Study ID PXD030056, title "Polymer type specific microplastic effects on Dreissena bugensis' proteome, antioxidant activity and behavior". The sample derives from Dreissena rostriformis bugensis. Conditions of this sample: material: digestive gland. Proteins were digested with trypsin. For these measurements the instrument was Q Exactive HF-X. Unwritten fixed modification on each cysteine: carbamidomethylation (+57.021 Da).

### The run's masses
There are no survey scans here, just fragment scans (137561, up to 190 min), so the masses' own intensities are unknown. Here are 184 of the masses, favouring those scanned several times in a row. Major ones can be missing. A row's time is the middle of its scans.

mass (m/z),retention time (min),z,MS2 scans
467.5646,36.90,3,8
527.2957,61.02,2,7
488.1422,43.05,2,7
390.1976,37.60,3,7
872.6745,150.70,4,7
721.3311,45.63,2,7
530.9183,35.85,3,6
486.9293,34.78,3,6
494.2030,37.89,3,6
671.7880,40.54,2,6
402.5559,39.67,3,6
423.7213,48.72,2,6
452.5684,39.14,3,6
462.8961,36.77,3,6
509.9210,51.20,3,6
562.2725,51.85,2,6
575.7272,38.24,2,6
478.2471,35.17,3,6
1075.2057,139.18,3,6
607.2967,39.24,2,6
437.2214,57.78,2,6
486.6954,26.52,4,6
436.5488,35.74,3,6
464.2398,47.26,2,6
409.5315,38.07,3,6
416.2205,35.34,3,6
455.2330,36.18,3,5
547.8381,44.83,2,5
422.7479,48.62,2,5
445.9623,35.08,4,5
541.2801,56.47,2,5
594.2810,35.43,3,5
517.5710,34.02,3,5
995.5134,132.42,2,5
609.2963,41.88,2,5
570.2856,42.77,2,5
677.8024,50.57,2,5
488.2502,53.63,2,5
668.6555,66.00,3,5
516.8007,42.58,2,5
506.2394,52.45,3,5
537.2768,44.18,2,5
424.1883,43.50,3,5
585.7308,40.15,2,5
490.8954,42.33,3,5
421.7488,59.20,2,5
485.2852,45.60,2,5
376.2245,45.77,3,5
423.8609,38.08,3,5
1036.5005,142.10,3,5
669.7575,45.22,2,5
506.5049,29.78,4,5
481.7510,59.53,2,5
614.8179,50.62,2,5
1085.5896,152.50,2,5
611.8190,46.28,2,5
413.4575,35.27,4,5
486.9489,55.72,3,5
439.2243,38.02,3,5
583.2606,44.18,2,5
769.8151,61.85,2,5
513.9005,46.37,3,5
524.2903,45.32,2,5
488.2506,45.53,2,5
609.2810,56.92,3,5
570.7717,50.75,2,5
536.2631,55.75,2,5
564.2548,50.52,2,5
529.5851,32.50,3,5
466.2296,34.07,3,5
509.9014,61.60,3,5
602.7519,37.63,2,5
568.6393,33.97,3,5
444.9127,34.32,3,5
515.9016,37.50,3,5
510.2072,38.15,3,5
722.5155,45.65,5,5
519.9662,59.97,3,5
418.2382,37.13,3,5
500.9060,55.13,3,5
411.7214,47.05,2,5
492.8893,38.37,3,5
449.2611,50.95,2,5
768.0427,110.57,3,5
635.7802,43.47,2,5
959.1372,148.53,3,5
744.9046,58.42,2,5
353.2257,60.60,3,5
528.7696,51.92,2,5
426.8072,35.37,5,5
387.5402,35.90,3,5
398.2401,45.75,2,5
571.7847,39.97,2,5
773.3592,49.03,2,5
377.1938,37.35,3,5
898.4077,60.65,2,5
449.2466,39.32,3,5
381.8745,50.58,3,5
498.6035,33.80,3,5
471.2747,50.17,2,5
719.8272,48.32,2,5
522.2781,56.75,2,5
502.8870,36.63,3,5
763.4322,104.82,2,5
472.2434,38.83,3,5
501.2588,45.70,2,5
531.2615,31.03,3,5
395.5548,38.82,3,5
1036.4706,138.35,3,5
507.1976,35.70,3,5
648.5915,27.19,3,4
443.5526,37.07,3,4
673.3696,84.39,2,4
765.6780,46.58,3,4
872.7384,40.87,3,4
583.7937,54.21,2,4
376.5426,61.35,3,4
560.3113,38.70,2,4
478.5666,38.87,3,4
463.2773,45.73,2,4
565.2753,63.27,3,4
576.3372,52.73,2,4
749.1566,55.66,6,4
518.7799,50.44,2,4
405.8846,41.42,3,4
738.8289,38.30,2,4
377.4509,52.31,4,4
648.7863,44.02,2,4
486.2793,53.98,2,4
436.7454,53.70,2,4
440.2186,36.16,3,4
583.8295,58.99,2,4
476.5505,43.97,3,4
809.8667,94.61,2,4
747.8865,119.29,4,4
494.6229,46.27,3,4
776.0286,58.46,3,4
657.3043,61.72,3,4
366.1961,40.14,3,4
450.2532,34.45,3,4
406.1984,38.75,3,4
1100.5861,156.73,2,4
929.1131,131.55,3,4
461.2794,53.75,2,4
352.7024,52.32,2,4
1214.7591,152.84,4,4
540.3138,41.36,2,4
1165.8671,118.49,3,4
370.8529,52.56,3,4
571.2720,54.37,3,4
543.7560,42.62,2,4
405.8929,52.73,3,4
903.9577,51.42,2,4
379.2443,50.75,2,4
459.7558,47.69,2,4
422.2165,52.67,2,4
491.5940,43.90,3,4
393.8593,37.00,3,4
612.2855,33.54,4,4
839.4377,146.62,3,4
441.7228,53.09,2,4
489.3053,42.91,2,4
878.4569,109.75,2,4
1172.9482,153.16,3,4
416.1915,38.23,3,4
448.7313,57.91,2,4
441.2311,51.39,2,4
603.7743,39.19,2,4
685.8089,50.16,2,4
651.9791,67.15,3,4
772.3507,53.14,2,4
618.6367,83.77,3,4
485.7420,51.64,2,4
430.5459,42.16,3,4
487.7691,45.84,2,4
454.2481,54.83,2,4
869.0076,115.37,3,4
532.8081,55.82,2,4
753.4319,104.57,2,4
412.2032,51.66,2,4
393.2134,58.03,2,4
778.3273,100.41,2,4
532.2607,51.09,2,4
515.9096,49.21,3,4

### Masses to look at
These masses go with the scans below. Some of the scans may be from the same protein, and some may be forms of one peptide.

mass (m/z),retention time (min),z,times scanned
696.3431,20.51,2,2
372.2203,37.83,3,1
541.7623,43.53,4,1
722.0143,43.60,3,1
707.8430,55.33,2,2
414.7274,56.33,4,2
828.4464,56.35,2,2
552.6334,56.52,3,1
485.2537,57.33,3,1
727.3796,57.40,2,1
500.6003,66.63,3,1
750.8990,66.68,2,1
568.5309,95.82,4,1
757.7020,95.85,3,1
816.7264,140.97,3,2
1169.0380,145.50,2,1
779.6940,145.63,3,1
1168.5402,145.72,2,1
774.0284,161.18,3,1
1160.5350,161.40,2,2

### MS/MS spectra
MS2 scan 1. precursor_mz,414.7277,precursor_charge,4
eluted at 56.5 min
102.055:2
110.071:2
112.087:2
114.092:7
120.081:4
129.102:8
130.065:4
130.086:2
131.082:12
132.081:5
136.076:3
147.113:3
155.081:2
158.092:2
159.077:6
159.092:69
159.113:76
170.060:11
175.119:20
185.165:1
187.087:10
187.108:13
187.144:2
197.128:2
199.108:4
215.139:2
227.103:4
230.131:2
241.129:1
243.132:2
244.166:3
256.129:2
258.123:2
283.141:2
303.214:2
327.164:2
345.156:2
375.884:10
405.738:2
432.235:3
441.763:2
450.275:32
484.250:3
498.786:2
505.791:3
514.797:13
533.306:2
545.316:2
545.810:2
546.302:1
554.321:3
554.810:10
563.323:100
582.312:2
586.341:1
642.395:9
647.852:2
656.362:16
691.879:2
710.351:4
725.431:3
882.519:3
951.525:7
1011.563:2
Candidates:
1. SVSAWPETRPEIKR 0.99
Source protein: Peptidase M20 dimerisation domain-containing protein (DPMN_000796, A0A9D4RS62, Dreissena polymorpha)
Interpreted peaks:
563.323	y9++
159.113	a2
159.092	imm(W)
450.275	y7++
175.119	y1
656.362	y10++
187.108	b2
514.797	y8++
131.082	int. SA-CO
554.810	y9-NH3++
375.884	y9+++
642.395	y5
159.077	int. SA
199.108	int. PE-CO
227.103	int. PE
710.351	int. PETRPE
484.250	int. PETR
882.519	y7-NH3
505.791	y8-H2O++
554.321	y9-H2O++
230.131	int. AW-CO
215.139	int. EI-CO
256.129	b3-H2O
691.879	y11++
345.156	int. SAW
441.763	y7-NH3++
647.852	y10-NH3++
158.092	y1-NH3
327.164	b4-H2O
258.123	int. AW
303.214	y2
1011.563	y8-NH3
243.132	int. EI
112.087	imm(R-NH3)
102.055	imm(E)

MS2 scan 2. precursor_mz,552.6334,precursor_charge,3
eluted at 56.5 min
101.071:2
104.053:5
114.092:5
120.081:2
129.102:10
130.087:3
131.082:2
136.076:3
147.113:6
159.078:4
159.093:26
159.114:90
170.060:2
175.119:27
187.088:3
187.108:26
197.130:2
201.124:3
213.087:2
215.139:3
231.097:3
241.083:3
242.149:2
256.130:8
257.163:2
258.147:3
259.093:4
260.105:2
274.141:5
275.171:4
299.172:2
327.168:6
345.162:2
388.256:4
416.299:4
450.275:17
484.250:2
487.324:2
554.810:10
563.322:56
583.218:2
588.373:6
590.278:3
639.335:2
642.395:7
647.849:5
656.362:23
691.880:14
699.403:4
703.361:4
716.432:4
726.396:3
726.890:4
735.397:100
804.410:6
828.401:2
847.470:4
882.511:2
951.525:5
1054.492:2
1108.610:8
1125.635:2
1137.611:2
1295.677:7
The same neutral mass as scan 1, at another charge and at about the same time. The peaks in common include scan 1's b2, y1, y5, y7++, y9++, y10++ and y11++.
Candidates:
1. SVSAWPETRPEIKR 0.99
Source protein: Peptidase M20 dimerisation domain-containing protein (DPMN_000796, A0A9D4RS62, Dreissena polymorpha)
Interpreted peaks:
735.397	y12++
159.114	a2
563.322	y9++
175.119	y1
187.108	b2
159.093	imm(W)
656.362	y10++
450.275	y7++
691.880	y11++
554.810	y9-NH3++
256.130	b3-H2O
1108.610	y9-NH3
642.395	y5
327.168	b4-H2O
647.849	y10-NH3++
274.141	b3
726.890	y12-NH3++
416.299	y3
159.078	int. SA
258.147	int. VSA
231.097	int. ET
726.396	y12-H2O++
882.511	y7-NH3
131.082	int. SA-CO
213.087	int. ET-H2O
484.250	int. PETR
1125.635	y9
Likely co-fragmented peptide: EEMQTVLQK (2+, m/z 553.28): y1 147.113, b2 259.093, y2 275.171, y3 388.256, y4 487.324, y5 588.373, y6 716.432, y7 847.470

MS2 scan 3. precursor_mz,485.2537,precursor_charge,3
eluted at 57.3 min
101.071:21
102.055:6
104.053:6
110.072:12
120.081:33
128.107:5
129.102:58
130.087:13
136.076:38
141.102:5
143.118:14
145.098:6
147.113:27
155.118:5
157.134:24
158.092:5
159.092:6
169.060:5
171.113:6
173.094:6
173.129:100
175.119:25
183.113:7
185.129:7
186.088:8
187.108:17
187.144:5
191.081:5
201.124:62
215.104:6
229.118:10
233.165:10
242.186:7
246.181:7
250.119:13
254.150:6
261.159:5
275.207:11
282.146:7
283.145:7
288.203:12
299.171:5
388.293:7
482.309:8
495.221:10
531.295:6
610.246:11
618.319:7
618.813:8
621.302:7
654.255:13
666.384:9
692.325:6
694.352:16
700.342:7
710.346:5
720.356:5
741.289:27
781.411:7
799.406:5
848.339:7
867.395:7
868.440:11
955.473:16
Candidates:
1. TVQGLSSDYDLKK 0.99
Source protein: SUI1 domain-containing protein (DPMN_185544, A0A9D4DL54, Dreissena polymorpha)
Interpreted peaks:
173.129	a2
201.124	b2
129.102	y1-H2O
136.076	imm(Y)
147.113	y1
101.071	imm(Q)
955.473	y8
130.087	y1-NH3
868.440	y7
275.207	y2
666.384	y5
618.813	y11-NH3++
388.293	y3
183.113	b2-H2O
618.319	y11-H2O++
781.411	y6
299.171	int. QGL

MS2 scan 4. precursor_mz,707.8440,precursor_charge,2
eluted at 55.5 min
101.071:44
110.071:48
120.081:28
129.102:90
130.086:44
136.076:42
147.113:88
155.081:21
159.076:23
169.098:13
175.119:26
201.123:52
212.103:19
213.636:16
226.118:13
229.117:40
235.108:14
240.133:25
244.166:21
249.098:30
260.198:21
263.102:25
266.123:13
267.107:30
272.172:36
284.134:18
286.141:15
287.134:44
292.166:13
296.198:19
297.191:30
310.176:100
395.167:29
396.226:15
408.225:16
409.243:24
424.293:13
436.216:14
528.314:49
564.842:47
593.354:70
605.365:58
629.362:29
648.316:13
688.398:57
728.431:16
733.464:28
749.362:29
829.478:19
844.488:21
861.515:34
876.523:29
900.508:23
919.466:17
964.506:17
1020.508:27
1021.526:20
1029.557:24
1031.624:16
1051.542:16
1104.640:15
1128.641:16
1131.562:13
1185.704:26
Candidates:
1. (ac)-SHQTGITASDDLK 0.99
Source protein: Uncharacterized protein (DPMN_129832, A0A9D4H3G3, Dreissena polymorpha)
Interpreted peaks:
129.102	y1-H2O
147.113	y1
110.071	imm(H)
101.071	imm(Q)
130.086	y1-NH3
287.134	int. QTG
267.107	b2
249.098	b2-H2O
749.362	y7
395.167	b3
1020.508	y10
260.198	y2
919.466	y9
1131.562	y11-NH3
648.316	y6

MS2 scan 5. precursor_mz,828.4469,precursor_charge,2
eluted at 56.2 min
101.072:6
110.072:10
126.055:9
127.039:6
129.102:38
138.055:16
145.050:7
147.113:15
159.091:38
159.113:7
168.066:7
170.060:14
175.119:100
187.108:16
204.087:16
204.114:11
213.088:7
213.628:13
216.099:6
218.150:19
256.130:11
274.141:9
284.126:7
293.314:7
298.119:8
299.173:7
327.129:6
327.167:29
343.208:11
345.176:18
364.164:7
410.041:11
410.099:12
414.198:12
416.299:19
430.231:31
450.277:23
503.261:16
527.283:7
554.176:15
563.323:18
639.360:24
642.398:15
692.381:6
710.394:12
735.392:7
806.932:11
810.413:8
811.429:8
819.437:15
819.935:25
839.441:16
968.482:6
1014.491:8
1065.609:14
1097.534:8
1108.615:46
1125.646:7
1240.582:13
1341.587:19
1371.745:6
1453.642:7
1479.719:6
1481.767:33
Same neutral mass as scan 2, at another charge and at about the same time. Shared peaks include that scan's b3, y1, y3, y5, y7++, y9, y9++ and y12++.
Candidates:
1. SVSAWPETRPEIKR 0.99
Source protein: Peptidase M20 dimerisation domain-containing protein (DPMN_000796, A0A9D4RS62, Dreissena polymorpha)
Interpreted peaks:
175.119	y1
1108.615	y9-NH3
159.091	imm(W)
1481.767	b13
327.167	b4-H2O
819.935	precursor-NH3++
450.277	y7++
416.299	y3
345.176	b4
563.323	y9++
187.108	b2
642.398	y5
819.437	precursor-H2O++
1240.582	b11
256.130	b3-H2O
274.141	b3
1014.491	b9
159.113	a2
1125.646	y9
735.392	y12++

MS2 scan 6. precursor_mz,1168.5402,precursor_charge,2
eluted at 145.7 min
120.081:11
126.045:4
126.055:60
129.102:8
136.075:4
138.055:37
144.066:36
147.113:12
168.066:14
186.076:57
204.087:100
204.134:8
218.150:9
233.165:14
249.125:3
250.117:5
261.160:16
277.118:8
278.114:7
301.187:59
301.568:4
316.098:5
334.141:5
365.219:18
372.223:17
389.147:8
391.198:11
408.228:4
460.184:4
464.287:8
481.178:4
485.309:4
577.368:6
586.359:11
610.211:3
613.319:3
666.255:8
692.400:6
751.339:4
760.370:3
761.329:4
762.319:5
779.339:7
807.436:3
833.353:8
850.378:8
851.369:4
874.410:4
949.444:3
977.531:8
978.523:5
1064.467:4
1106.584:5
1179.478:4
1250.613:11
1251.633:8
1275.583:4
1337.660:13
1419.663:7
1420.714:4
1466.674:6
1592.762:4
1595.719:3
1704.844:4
Candidates:
1. FIFEGM(ox)EESGSEGLDDLVFAK 0.99
Source protein: Peptidase M20 dimerisation domain-containing protein (DPMN_000796, A0A9D4RS62, Dreissena polymorpha)
Interpreted peaks:
365.219	y3
261.160	b2
233.165	a2
1337.660	y13
147.113	y1
120.081	imm(F)
1250.613	y12
218.150	y2
464.287	y4
977.531	y9
129.102	y1-H2O
577.368	y5
692.400	y6
1106.584	y10
334.141	int. FEG
408.228	b3
481.178	int. FEGM(ox)
807.436	y7

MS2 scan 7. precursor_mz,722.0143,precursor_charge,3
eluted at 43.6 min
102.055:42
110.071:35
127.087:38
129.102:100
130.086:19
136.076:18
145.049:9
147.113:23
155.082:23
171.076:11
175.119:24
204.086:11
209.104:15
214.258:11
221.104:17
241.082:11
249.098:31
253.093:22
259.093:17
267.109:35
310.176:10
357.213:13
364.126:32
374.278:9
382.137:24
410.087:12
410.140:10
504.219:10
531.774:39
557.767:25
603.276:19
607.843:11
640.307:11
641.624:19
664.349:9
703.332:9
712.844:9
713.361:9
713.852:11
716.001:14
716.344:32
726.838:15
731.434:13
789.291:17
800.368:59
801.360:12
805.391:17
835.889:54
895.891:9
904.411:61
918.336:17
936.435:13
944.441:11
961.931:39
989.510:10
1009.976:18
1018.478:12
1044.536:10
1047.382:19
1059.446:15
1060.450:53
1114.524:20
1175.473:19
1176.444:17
Candidates:
1. KLDHAFCTETRPYNQGAR 0.99
Source protein: S-methyl-5-thioribose-1-phosphate isomerase (DPMN_083201, A0A9D3Y8A8, Dreissena polymorpha)
Interpreted peaks:
904.411	y15++
800.368	y13++
835.889	y14++
102.055	imm(E)
961.931	y16++
531.774	y9++
110.071	imm(H)
716.344	precursor-NH3+++
175.119	y1
641.624	y16+++
136.076	imm(Y)
805.391	y7
726.838	y12++
357.213	b3
1018.478	y17++
1044.536	y9-H2O

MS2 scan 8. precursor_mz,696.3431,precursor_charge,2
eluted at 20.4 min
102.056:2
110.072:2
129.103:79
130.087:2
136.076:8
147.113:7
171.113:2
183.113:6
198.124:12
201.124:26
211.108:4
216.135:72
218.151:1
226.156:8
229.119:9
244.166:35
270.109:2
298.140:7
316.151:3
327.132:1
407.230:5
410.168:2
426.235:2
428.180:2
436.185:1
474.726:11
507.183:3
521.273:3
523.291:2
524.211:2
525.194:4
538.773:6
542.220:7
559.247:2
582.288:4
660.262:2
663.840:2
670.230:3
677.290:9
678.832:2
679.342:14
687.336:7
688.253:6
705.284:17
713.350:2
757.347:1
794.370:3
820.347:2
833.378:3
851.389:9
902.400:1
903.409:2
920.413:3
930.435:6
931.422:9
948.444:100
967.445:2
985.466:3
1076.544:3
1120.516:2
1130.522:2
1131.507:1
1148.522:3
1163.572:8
Candidates: unidentified

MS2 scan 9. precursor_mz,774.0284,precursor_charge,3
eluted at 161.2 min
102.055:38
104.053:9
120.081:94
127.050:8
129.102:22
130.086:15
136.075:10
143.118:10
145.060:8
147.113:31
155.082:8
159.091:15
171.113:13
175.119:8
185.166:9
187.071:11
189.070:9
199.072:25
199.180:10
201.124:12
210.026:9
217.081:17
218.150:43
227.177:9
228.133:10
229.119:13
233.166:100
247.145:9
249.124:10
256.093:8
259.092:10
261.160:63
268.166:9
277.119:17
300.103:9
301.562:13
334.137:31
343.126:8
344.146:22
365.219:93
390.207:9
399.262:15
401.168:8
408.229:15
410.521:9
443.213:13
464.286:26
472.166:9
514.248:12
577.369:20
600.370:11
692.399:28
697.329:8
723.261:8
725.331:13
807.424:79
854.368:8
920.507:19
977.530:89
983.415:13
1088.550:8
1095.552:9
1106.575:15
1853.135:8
Relative to scan 6, the neutral mass is about 16.00 Da lighter. The peaks in common include that scan's y2, y3, y4, y5, y6, y7, y9 and y10.
Candidates:
1. FIFEGMEESGSEGLDDLVFAK 0.99
Source protein: Peptidase M20 dimerisation domain-containing protein (DPMN_000796, A0A9D4RS62, Dreissena polymorpha)
Interpreted peaks:
233.166	a2
120.081	imm(F)
365.219	y3
977.530	y9
807.424	y7
261.160	b2
218.150	y2
102.055	imm(E)
334.137	int. FEG
147.113	y1
692.399	y6
464.286	y4
199.072	int. ES-H2O
344.146	int. LDD
129.102	y1-H2O
577.369	y5
920.507	y8
217.081	int. ES
277.119	int. FE
130.086	y1-NH3
1106.575	y10
408.229	b3
725.331	b6
229.119	int. LD
171.113	int. GL
443.213	int. DDLV
983.415	b8
201.124	y2-NH3
187.071	int. EG
249.124	int. FE-CO
143.118	int. GL-CO
259.092	int. EE
189.070	int. GM
104.053	imm(M)
247.145	int. VF
854.368	b7
401.168	int. GLDD
145.060	int. SG
127.050	int. SG-H2O
1088.550	y10-H2O

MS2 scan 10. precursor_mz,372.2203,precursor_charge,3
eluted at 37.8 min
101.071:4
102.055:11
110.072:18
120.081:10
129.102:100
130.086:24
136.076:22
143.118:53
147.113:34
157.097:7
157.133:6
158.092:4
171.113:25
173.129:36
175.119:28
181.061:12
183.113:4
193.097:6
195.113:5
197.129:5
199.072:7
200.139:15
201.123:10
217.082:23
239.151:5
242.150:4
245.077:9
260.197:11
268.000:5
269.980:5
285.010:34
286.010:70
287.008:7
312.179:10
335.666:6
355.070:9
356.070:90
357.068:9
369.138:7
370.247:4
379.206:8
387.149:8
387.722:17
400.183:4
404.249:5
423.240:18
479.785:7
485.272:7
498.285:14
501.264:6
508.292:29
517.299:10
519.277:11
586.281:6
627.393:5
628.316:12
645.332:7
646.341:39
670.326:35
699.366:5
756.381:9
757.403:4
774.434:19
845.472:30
Candidates:
1. VGLAKEEQIK 0.99
Source protein: SUI1 domain-containing protein (DPMN_185544, A0A9D4DL54, Dreissena polymorpha)
Interpreted peaks:
129.102	a2
646.341	y5
147.113	y1
845.472	y7
508.292	y9++
130.086	y1-NH3
774.434	y6
423.240	y7++
387.722	y6++
260.197	y2
102.055	imm(E)
517.299	y4
379.206	y6-NH3++
387.149	int. EEQ
157.097	b2
479.785	y8++
369.138	int. EEQ-H2O
370.247	y3-H2O
242.150	int. GLA
757.403	y6-NH3
101.071	imm(Q)

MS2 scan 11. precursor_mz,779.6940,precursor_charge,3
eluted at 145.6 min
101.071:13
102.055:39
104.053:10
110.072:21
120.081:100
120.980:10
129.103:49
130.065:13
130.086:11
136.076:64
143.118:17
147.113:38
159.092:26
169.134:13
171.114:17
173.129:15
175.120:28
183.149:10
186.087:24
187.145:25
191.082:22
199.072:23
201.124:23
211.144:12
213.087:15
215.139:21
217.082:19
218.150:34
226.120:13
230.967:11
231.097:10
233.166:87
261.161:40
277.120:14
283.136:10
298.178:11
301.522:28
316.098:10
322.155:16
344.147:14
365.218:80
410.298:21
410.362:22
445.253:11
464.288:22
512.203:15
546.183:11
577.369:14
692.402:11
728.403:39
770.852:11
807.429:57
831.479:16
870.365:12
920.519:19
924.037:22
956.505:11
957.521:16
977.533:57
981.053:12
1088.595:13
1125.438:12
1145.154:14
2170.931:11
Candidates:
1. FIFEGM(ox)EESGSEGLDDLVFAK with an M+1 precursor 0.99
Source protein: Peptidase M20 dimerisation domain-containing protein (DPMN_000796, A0A9D4RS62, Dreissena polymorpha)
Interpreted peaks:
120.081	imm(F)
233.166	a2
365.218	y3
977.533	y9
807.429	y7
129.103	y1-H2O
261.161	b2
102.055	imm(E)
147.113	y1
218.150	y2
201.124	y2-NH3
199.072	int. ES-H2O
464.288	y4
217.082	int. ES
920.519	y8
143.118	int. GL-CO
171.114	int. GL
577.369	y5
344.147	int. LDD
277.120	int. FE
870.365	b7
130.086	y1-NH3
692.402	y6
104.053	imm(M)

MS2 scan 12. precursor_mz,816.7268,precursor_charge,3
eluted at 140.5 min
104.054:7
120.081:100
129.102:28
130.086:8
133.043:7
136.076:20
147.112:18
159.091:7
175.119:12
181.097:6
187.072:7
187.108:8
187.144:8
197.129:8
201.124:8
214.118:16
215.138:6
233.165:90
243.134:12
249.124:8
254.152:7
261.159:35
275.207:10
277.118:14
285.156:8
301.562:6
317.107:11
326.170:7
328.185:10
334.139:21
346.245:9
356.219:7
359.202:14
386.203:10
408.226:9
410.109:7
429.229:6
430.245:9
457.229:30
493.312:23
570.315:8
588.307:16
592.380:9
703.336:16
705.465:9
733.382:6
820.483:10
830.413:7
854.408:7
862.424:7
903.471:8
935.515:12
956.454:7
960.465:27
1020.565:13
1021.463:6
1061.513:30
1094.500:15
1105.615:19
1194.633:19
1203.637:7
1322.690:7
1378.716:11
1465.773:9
Compared with scan 9, this peptide measures about 128.10 Da heavier. The peaks in common include scan 9's b2, b3 and y1. Shifted by that mass: scan 9's y2 to 346.245 (y3 here), y3 to 493.312 (y4 here), y4 to 592.380 (y5 here), y5 to 705.465 (y6 here), y6 to 820.483 (y7 here).
Candidates:
1. FIFEGMEESGSEGLDDLVFAKK 0.99
Source protein: Peptidase M20 dimerisation domain-containing protein (DPMN_000796, A0A9D4RS62, Dreissena polymorpha)
Interpreted peaks:
120.081	imm(F)
233.165	a2
261.159	b2
457.229	int. LDDL
129.102	y1-H2O
493.312	y4
334.139	int. FEG
1105.615	y10
147.112	y1
1094.500	y20++
277.118	int. FE
935.515	y8
1378.716	y13
275.207	y2
820.483	y7
328.185	int. DLV
346.245	y3
408.226	b3
592.380	y5
705.465	y6
249.124	int. FE-CO
130.086	y1-NH3
956.454	y18++
862.424	y16++
104.054	imm(M)
187.072	int. EG
733.382	y14++

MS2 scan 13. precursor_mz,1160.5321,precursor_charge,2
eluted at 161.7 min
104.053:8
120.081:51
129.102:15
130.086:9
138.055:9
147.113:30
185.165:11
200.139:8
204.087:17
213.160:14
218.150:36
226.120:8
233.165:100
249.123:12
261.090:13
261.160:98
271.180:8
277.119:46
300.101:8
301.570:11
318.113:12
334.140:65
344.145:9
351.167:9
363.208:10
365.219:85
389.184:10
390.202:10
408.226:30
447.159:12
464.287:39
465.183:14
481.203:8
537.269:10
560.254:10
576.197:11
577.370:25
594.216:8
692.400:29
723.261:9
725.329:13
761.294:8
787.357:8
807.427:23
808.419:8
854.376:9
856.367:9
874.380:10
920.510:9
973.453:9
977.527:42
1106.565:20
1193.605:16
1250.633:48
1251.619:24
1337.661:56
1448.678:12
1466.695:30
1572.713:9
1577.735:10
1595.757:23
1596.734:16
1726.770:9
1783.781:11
The same neutral mass as scan 9, at another charge. Recurring here: that scan's y3, y4, y5, y6, y7, y8, y9 and y10.
Candidates:
1. FIFEGMEESGSEGLDDLVFAK 0.99
Source protein: Peptidase M20 dimerisation domain-containing protein (DPMN_000796, A0A9D4RS62, Dreissena polymorpha)
Interpreted peaks:
233.165	a2
261.160	b2
365.219	y3
334.140	int. FEG
1337.661	y13
120.081	imm(F)
1250.633	y12
277.119	int. FE
977.527	y9
464.287	y4
218.150	y2
1466.695	y14
408.226	b3
147.113	y1
692.400	y6
577.370	y5
807.427	y7
1595.757	y15
1106.565	y10
1193.605	y11
129.102	y1-H2O
465.183	int. FEGM
213.160	int. LV
261.090	int. ME
725.329	b6
249.123	int. FE-CO
318.113	int. EGM
1448.678	y14-H2O
1783.781	y17
185.165	int. LV-CO
537.269	b4
1577.735	y15-H2O
390.202	int. IFE
920.510	y8
1726.770	y16
854.376	b7
130.086	y1-NH3
344.145	int. LDD
200.139	y2-H2O
300.101	int. EGM-H2O
104.053	imm(M)

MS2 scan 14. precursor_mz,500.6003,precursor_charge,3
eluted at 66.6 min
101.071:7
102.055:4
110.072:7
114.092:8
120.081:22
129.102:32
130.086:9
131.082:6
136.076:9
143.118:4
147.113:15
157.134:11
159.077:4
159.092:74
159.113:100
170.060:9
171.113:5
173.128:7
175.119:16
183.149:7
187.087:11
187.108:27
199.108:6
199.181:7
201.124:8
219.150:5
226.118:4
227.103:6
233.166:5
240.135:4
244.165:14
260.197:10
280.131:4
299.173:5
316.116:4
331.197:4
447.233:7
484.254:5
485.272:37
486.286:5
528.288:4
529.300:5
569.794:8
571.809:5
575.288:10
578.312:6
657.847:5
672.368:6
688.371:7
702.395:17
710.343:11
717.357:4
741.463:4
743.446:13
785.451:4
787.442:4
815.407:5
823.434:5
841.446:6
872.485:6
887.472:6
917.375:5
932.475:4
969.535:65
Relative to scan 2, this peptide measures about 156.10 Da lighter. Recurring here: that scan's b2. Shifted by that mass, divided by the ion's charge: that scan's y3 to 260.197 (y2 here), y9 to 969.535 (y8 here), y9++ to 485.272 (y8++ here), y10++ to 578.312 (y9++ here).
Candidates:
1. SVSAWPETRPEIK 0.99
Source protein: Peptidase M20 dimerisation domain-containing protein (DPMN_000796, A0A9D4RS62, Dreissena polymorpha)
Interpreted peaks:
159.113	a2
159.092	imm(W)
969.535	y8
485.272	y8++
129.102	y1-H2O
187.108	b2
147.113	y1
743.446	y6
710.343	int. PETRPE
260.197	y2
130.086	y1-NH3
569.794	y9-NH3++
578.312	y9++
872.485	y7
199.108	int. PE-CO
131.082	int. SA-CO
227.103	int. PE
484.254	int. PETR
159.077	int. SA
102.055	imm(E)
Likely co-fragmented peptide: TADEAVQVIQSGQR (3+, m/z 501.26): y1 175.119, y4 447.233, y5 575.288, y6 688.371, y7 787.442

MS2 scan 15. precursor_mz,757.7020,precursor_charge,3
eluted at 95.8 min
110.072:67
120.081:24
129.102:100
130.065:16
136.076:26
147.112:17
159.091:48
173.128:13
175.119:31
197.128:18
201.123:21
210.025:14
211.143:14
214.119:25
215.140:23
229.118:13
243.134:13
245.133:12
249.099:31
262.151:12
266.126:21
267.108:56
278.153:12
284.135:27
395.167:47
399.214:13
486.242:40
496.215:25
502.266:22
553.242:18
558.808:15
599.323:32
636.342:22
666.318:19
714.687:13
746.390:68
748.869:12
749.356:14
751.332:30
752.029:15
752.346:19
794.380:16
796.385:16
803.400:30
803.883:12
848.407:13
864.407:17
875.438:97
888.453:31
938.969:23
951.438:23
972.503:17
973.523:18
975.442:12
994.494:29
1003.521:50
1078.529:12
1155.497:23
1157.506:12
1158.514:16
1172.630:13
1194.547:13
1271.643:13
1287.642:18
Against scan 4, this peptide measures about 856.41 Da heavier. Shared peaks include that scan's b2 and b3. Shifted by that mass: that scan's y1 to 1003.521 (y8 here).
Candidates:
1. (ac)-SHQTGITASDDLKEFLSHSR 0.99
Source protein: Uncharacterized protein (DPMN_129832, A0A9D4H3G3, Dreissena polymorpha)
Interpreted peaks:
875.438	y7
746.390	y6
110.072	imm(H)
267.108	b2
1003.521	y8
395.167	b3
486.242	y4
599.323	y5
249.099	b2-H2O
175.119	y1
888.453	y16++
803.400	y14++
994.494	y18-NH3++
496.215	b4
120.081	imm(F)
938.969	y17++
215.140	int. IT
1155.497	b11
502.266	y8++
266.126	int. HQ
201.123	int. LS
666.318	b6
553.242	b5
197.128	int. IT-H2O
794.380	y14-H2O++
752.029	precursor-NH3+++
558.808	y9++
749.356	b7-H2O
399.214	y3
229.118	int. DL
714.687	y19+++
173.128	int. LS-CO
262.151	y2

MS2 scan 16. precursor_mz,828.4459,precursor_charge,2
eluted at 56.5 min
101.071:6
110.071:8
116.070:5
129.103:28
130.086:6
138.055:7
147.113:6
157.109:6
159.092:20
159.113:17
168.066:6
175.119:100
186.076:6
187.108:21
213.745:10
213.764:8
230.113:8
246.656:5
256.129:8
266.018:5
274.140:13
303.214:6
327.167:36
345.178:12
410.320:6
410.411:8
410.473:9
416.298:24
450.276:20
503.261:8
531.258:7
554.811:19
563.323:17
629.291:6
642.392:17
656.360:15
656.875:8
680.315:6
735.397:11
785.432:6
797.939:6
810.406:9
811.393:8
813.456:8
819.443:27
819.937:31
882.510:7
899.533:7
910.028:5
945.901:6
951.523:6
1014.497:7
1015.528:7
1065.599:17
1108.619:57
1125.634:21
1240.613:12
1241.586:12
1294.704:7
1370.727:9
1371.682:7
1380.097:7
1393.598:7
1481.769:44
The same neutral mass as scan 2, at another charge and at about the same time. Recurring here: scan 2's y1, y3, y5, y7++, y9, y9++, y10++ and y12++.
Candidates:
1. SVSAWPETRPEIKR 0.99
Source protein: Peptidase M20 dimerisation domain-containing protein (DPMN_000796, A0A9D4RS62, Dreissena polymorpha)
Interpreted peaks:
175.119	y1
1108.619	y9-NH3
1481.769	b13
327.167	b4-H2O
819.937	precursor-NH3++
819.443	precursor-H2O++
416.298	y3
187.108	b2
1125.634	y9
450.276	y7++
159.092	imm(W)
554.811	y9-NH3++
642.392	y5
563.323	y9++
159.113	a2
656.360	y10++
274.140	b3
345.178	b4
1240.613	b11
735.397	y12++
256.129	b3-H2O
503.261	a5
1014.497	b9
1294.704	y10-NH3
899.533	y7
531.258	b5
882.510	y7-NH3
157.109	y1-H2O
303.214	y2

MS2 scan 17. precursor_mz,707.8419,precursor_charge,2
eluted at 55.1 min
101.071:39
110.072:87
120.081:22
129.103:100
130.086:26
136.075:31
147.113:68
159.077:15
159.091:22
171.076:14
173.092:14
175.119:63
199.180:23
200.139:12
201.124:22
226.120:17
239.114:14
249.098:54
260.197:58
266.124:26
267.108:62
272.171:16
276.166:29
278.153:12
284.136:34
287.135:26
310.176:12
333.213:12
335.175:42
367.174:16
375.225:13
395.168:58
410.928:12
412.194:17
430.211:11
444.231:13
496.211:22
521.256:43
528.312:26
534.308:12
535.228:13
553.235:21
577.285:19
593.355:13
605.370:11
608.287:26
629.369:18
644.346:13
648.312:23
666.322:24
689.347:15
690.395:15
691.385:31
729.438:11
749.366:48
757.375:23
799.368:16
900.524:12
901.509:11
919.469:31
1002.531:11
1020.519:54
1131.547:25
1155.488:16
The same precursor as scan 4 and at about the same time. The peaks in common include that scan's b2, b3, y1, y2, y6, y7, y9 and y10.
Candidates:
1. (ac)-SHQTGITASDDLK 0.99
Source protein: Uncharacterized protein (DPMN_129832, A0A9D4H3G3, Dreissena polymorpha)
Interpreted peaks:
129.103	y1-H2O
110.072	imm(H)
147.113	y1
267.108	b2
260.197	y2
395.168	b3
1020.519	y10
249.098	b2-H2O
749.366	y7
101.071	imm(Q)
919.469	y9
287.135	int. QTG
130.086	y1-NH3
266.124	int. HQ
1131.547	y11-NH3
666.322	b6
648.312	y6
496.211	b4
553.235	b5
577.285	y5
1155.488	b11
367.174	a3
159.077	int. TG
173.092	int. TA
239.114	a2
535.228	b5-H2O
375.225	y3

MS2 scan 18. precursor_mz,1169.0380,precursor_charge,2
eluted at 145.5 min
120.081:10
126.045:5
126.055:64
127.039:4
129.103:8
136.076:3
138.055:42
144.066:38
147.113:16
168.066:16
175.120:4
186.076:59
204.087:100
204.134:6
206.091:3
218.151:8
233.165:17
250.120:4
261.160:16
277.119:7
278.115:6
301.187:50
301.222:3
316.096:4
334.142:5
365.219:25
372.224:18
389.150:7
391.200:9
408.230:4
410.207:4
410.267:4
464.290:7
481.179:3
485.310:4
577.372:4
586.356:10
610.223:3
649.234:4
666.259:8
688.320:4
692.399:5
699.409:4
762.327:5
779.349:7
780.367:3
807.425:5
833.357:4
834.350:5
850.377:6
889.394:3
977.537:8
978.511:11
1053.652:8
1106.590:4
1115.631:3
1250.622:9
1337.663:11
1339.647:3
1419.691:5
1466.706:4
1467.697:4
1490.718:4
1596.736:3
Candidates:
1. FIFEGM(ox)EESGSEGLDDLVFAK with an M+1 precursor 0.99
Source protein: Peptidase M20 dimerisation domain-containing protein (DPMN_000796, A0A9D4RS62, Dreissena polymorpha)
Interpreted peaks:
365.219	y3
233.165	a2
261.160	b2
147.113	y1
1337.663	y13
120.081	imm(F)
1250.622	y12
129.103	y1-H2O
218.151	y2
977.537	y9
464.290	y4
334.142	int. FEG
807.425	y7
692.399	y6
408.230	b3
577.372	y5
1106.590	y10
1467.697	y14 isotope
1466.706	y14
481.179	int. FEGM(ox)

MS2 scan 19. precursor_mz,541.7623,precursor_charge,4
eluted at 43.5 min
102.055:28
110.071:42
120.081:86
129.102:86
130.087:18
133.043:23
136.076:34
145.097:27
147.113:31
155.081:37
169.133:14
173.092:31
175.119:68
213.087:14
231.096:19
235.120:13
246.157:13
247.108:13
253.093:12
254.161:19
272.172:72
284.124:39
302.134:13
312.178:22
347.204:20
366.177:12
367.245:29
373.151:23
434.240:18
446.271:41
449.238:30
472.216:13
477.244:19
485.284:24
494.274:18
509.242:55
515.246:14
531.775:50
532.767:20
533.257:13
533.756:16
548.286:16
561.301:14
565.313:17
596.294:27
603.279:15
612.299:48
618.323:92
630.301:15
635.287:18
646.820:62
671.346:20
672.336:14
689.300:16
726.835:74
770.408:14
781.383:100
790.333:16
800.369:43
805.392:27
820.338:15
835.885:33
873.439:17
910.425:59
Same neutral mass as scan 7, at another charge and at about the same time. Shared peaks include scan 7's y1, y7, y9++, y12++, y13++ and y14++.
Candidates:
1. KLDHAFCTETRPYNQGAR 0.99
Source protein: S-methyl-5-thioribose-1-phosphate isomerase (DPMN_083201, A0A9D3Y8A8, Dreissena polymorpha)
Interpreted peaks:
120.081	imm(F)
726.835	y12++
175.119	y1
646.820	y11++
531.775	y9++
800.369	y13++
110.071	imm(H)
136.076	imm(Y)
835.885	y14++
102.055	imm(E)
805.392	y7
596.294	y10++
133.043	imm(C(cam))
477.244	b4-NH3
494.274	b4
565.313	b5
548.286	b5-NH3
603.279	y15+++
246.157	y2
366.177	int. LDH

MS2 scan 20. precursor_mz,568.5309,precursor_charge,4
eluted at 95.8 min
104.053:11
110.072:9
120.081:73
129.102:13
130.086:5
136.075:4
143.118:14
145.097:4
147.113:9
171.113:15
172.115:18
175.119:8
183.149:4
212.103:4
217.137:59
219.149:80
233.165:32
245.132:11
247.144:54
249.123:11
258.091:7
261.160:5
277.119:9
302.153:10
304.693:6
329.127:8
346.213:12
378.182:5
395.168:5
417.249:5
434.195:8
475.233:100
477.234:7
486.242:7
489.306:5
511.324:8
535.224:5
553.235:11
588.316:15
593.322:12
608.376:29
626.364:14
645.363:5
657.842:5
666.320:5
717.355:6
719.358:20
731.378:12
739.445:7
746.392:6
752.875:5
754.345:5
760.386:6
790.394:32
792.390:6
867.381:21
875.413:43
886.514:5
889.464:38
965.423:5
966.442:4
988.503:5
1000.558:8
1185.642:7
Same neutral mass as scan 15, at another charge and at about the same time. Recurring here: scan 15's b3, b5, b6, y1, y4 and y6.
Candidates:
1. (ac)-SHQTGITASDDLKEFLSHSR 0.90
Source protein: Uncharacterized protein (DPMN_129832, A0A9D4H3G3, Dreissena polymorpha)
Interpreted peaks:
120.081	imm(F)
553.235	b5
277.119	b5++
110.072	imm(H)
175.119	y1
486.242	y4
746.392	y6
717.355	y12++
395.168	b3
666.320	b6
535.224	b5-H2O
752.875	y13++

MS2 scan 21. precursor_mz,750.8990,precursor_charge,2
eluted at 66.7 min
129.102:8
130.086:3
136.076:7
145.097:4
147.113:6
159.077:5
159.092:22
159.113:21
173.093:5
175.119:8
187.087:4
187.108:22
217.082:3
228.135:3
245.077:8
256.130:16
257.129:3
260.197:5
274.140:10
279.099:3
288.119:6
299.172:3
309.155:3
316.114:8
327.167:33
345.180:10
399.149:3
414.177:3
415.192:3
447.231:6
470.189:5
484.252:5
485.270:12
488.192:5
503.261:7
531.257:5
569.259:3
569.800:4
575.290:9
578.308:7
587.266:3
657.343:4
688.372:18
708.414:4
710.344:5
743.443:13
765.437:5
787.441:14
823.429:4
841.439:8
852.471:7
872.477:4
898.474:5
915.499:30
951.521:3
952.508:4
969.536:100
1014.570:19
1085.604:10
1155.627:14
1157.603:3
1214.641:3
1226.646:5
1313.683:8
Candidates:
1. SVSAWPETRPEIK with an M+1 precursor 0.99
Source protein: Peptidase M20 dimerisation domain-containing protein (DPMN_000796, A0A9D4RS62, Dreissena polymorpha)
Interpreted peaks:
969.536	y8
327.167	b4-H2O
187.108	b2
159.092	imm(W)
159.113	a2
256.130	b3-H2O
1155.627	y9
743.443	y6
485.270	y8++
345.180	b4
274.140	b3
129.102	y1-H2O
1313.683	y11
578.308	y9++
503.261	a5
147.113	y1
260.197	y2
531.257	b5
710.344	int. PETRPE
484.252	int. PETR
159.077	int. SA
1226.646	y10
569.800	y9-NH3++
952.508	y8-NH3
872.477	y7
657.343	y11++
951.521	y8-H2O
130.086	y1-NH3

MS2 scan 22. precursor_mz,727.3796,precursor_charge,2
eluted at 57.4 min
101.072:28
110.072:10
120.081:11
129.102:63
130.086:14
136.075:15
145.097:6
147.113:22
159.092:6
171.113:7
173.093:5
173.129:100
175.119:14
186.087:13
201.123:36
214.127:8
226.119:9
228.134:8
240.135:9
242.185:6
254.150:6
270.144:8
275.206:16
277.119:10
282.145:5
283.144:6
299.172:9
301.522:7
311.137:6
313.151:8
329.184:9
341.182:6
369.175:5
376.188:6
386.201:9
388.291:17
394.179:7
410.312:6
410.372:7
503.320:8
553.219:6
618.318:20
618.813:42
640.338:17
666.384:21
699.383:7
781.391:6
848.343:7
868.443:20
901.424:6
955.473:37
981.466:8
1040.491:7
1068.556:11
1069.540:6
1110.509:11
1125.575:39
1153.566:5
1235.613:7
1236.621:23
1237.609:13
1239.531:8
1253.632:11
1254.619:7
The same neutral mass as scan 3, at another charge and at about the same time. The peaks in common include that scan's b2, y1, y2, y3, y5, y7 and y8.
Candidates:
1. TVQGLSSDYDLKK 0.99
Source protein: SUI1 domain-containing protein (DPMN_185544, A0A9D4DL54, Dreissena polymorpha)
Interpreted peaks:
173.129	a2
129.102	y1-H2O
618.813	y11-NH3++
1125.575	y10
955.473	y8
201.123	b2
101.072	imm(Q)
1236.621	y11-NH3
147.113	y1
666.384	y5
868.443	y7
618.318	y11-H2O++
388.291	y3
275.206	y2
136.075	imm(Y)
130.086	y1-NH3
186.087	int. QG
1068.556	y9
1253.632	y11
386.201	b4
329.184	b3
299.172	int. QGL
228.134	int. VQ
503.320	y4
171.113	int. GL
1235.613	y11-H2O
242.185	int. LK
369.175	b4-NH3

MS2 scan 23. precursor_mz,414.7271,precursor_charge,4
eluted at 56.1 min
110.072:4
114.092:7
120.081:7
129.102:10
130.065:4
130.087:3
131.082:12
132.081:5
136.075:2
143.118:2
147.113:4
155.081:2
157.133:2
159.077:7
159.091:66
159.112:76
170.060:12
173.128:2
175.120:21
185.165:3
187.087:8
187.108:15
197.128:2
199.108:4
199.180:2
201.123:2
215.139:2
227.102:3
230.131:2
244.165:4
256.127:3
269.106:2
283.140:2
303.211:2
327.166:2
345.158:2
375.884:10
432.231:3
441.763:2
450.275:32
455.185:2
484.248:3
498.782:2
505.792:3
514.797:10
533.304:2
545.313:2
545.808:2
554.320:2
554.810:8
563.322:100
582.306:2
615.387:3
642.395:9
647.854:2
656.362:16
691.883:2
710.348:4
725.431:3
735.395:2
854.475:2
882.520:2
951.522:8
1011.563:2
Same neutral mass as scan 5, at another charge and at about the same time. Recurring here: that scan's b2, y1, y5, y7++, y9++ and y12++.
Candidates:
1. SVSAWPETRPEIKR 0.99
Source protein: Peptidase M20 dimerisation domain-containing protein (DPMN_000796, A0A9D4RS62, Dreissena polymorpha)
Interpreted peaks:
563.322	y9++
159.112	a2
159.091	imm(W)
450.275	y7++
175.120	y1
656.362	y10++
187.108	b2
131.082	int. SA-CO
375.884	y9+++
514.797	y8++
642.395	y5
554.810	y9-NH3++
159.077	int. SA
710.348	int. PETRPE
199.108	int. PE-CO
505.792	y8-H2O++
484.248	int. PETR
227.102	int. PE
256.127	b3-H2O
303.211	y2
691.883	y11++
345.158	int. SAW
882.520	y7-NH3
1011.563	y8-NH3
647.854	y10-NH3++
327.166	b4-H2O
554.320	y9-H2O++
735.395	y12++
441.763	y7-NH3++

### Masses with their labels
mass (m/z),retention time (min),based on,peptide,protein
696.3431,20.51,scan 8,not assigned,-
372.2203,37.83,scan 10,VGLAKEEQIK,SUI1 domain-containing protein (A0A9D4DL54)
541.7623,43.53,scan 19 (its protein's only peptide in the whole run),KLDHAFCTETRPYNQGAR,S-methyl-5-thioribose-1-phosphate isomerase (A0A9D3Y8A8) (rests on one peptide)
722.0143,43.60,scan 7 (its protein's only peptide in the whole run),KLDHAFCTETRPYNQGAR,S-methyl-5-thioribose-1-phosphate isomerase (A0A9D3Y8A8) (rests on one peptide)
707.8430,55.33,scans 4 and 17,(ac)-SHQTGITASDDLK,Uncharacterized protein (A0A9D4H3G3)
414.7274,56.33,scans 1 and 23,SVSAWPETRPEIKR,Peptidase M20 dimerisation domain-containing protein (A0A9D4RS62)
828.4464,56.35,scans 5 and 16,SVSAWPETRPEIKR,Peptidase M20 dimerisation domain-containing protein (A0A9D4RS62)
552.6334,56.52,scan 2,SVSAWPETRPEIKR,Peptidase M20 dimerisation domain-containing protein (A0A9D4RS62)
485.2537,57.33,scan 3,TVQGLSSDYDLKK,SUI1 domain-containing protein (A0A9D4DL54)
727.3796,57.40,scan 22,TVQGLSSDYDLKK,SUI1 domain-containing protein (A0A9D4DL54)
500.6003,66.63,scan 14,SVSAWPETRPEIK,Peptidase M20 dimerisation domain-containing protein (A0A9D4RS62)
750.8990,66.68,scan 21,SVSAWPETRPEIK with an M+1 precursor,Peptidase M20 dimerisation domain-containing protein (A0A9D4RS62)
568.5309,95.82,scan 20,(ac)-SHQTGITASDDLKEFLSHSR,Uncharacterized protein (A0A9D4H3G3)
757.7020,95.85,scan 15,(ac)-SHQTGITASDDLKEFLSHSR,Uncharacterized protein (A0A9D4H3G3)
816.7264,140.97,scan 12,FIFEGMEESGSEGLDDLVFAKK,Peptidase M20 dimerisation domain-containing protein (A0A9D4RS62)
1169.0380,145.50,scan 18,FIFEGM(ox)EESGSEGLDDLVFAK with an M+1 precursor,Peptidase M20 dimerisation domain-containing protein (A0A9D4RS62)
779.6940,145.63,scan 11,FIFEGM(ox)EESGSEGLDDLVFAK with an M+1 precursor,Peptidase M20 dimerisation domain-containing protein (A0A9D4RS62)
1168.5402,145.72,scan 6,FIFEGM(ox)EESGSEGLDDLVFAK,Peptidase M20 dimerisation domain-containing protein (A0A9D4RS62)
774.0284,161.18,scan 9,FIFEGMEESGSEGLDDLVFAK,Peptidase M20 dimerisation domain-containing protein (A0A9D4RS62)
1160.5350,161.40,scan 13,FIFEGMEESGSEGLDDLVFAK,Peptidase M20 dimerisation domain-containing protein (A0A9D4RS62)

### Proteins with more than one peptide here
- Scans 1, 2, 5, 6, 9, 11, 12, 13, 14, 16, 18, 21 and 23: 4 peptides of Peptidase M20 dimerisation domain-containing protein (DPMN_000796, A0A9D4RS62, Dreissena polymorpha). These scans cover residues 27-40 and 157-178 of its 458 residues.
- Scans 3, 10 and 22: 2 peptides of SUI1 domain-containing protein (DPMN_185544, A0A9D4DL54, Dreissena polymorpha). These scans cover residues 49-61 and 103-112 of its 116 residues.
- Scans 4, 15, 17 and 20: 2 peptides of Uncharacterized protein (DPMN_129832, A0A9D4H3G3, Dreissena polymorpha). These scans cover residues 2-21 of its 54 residues.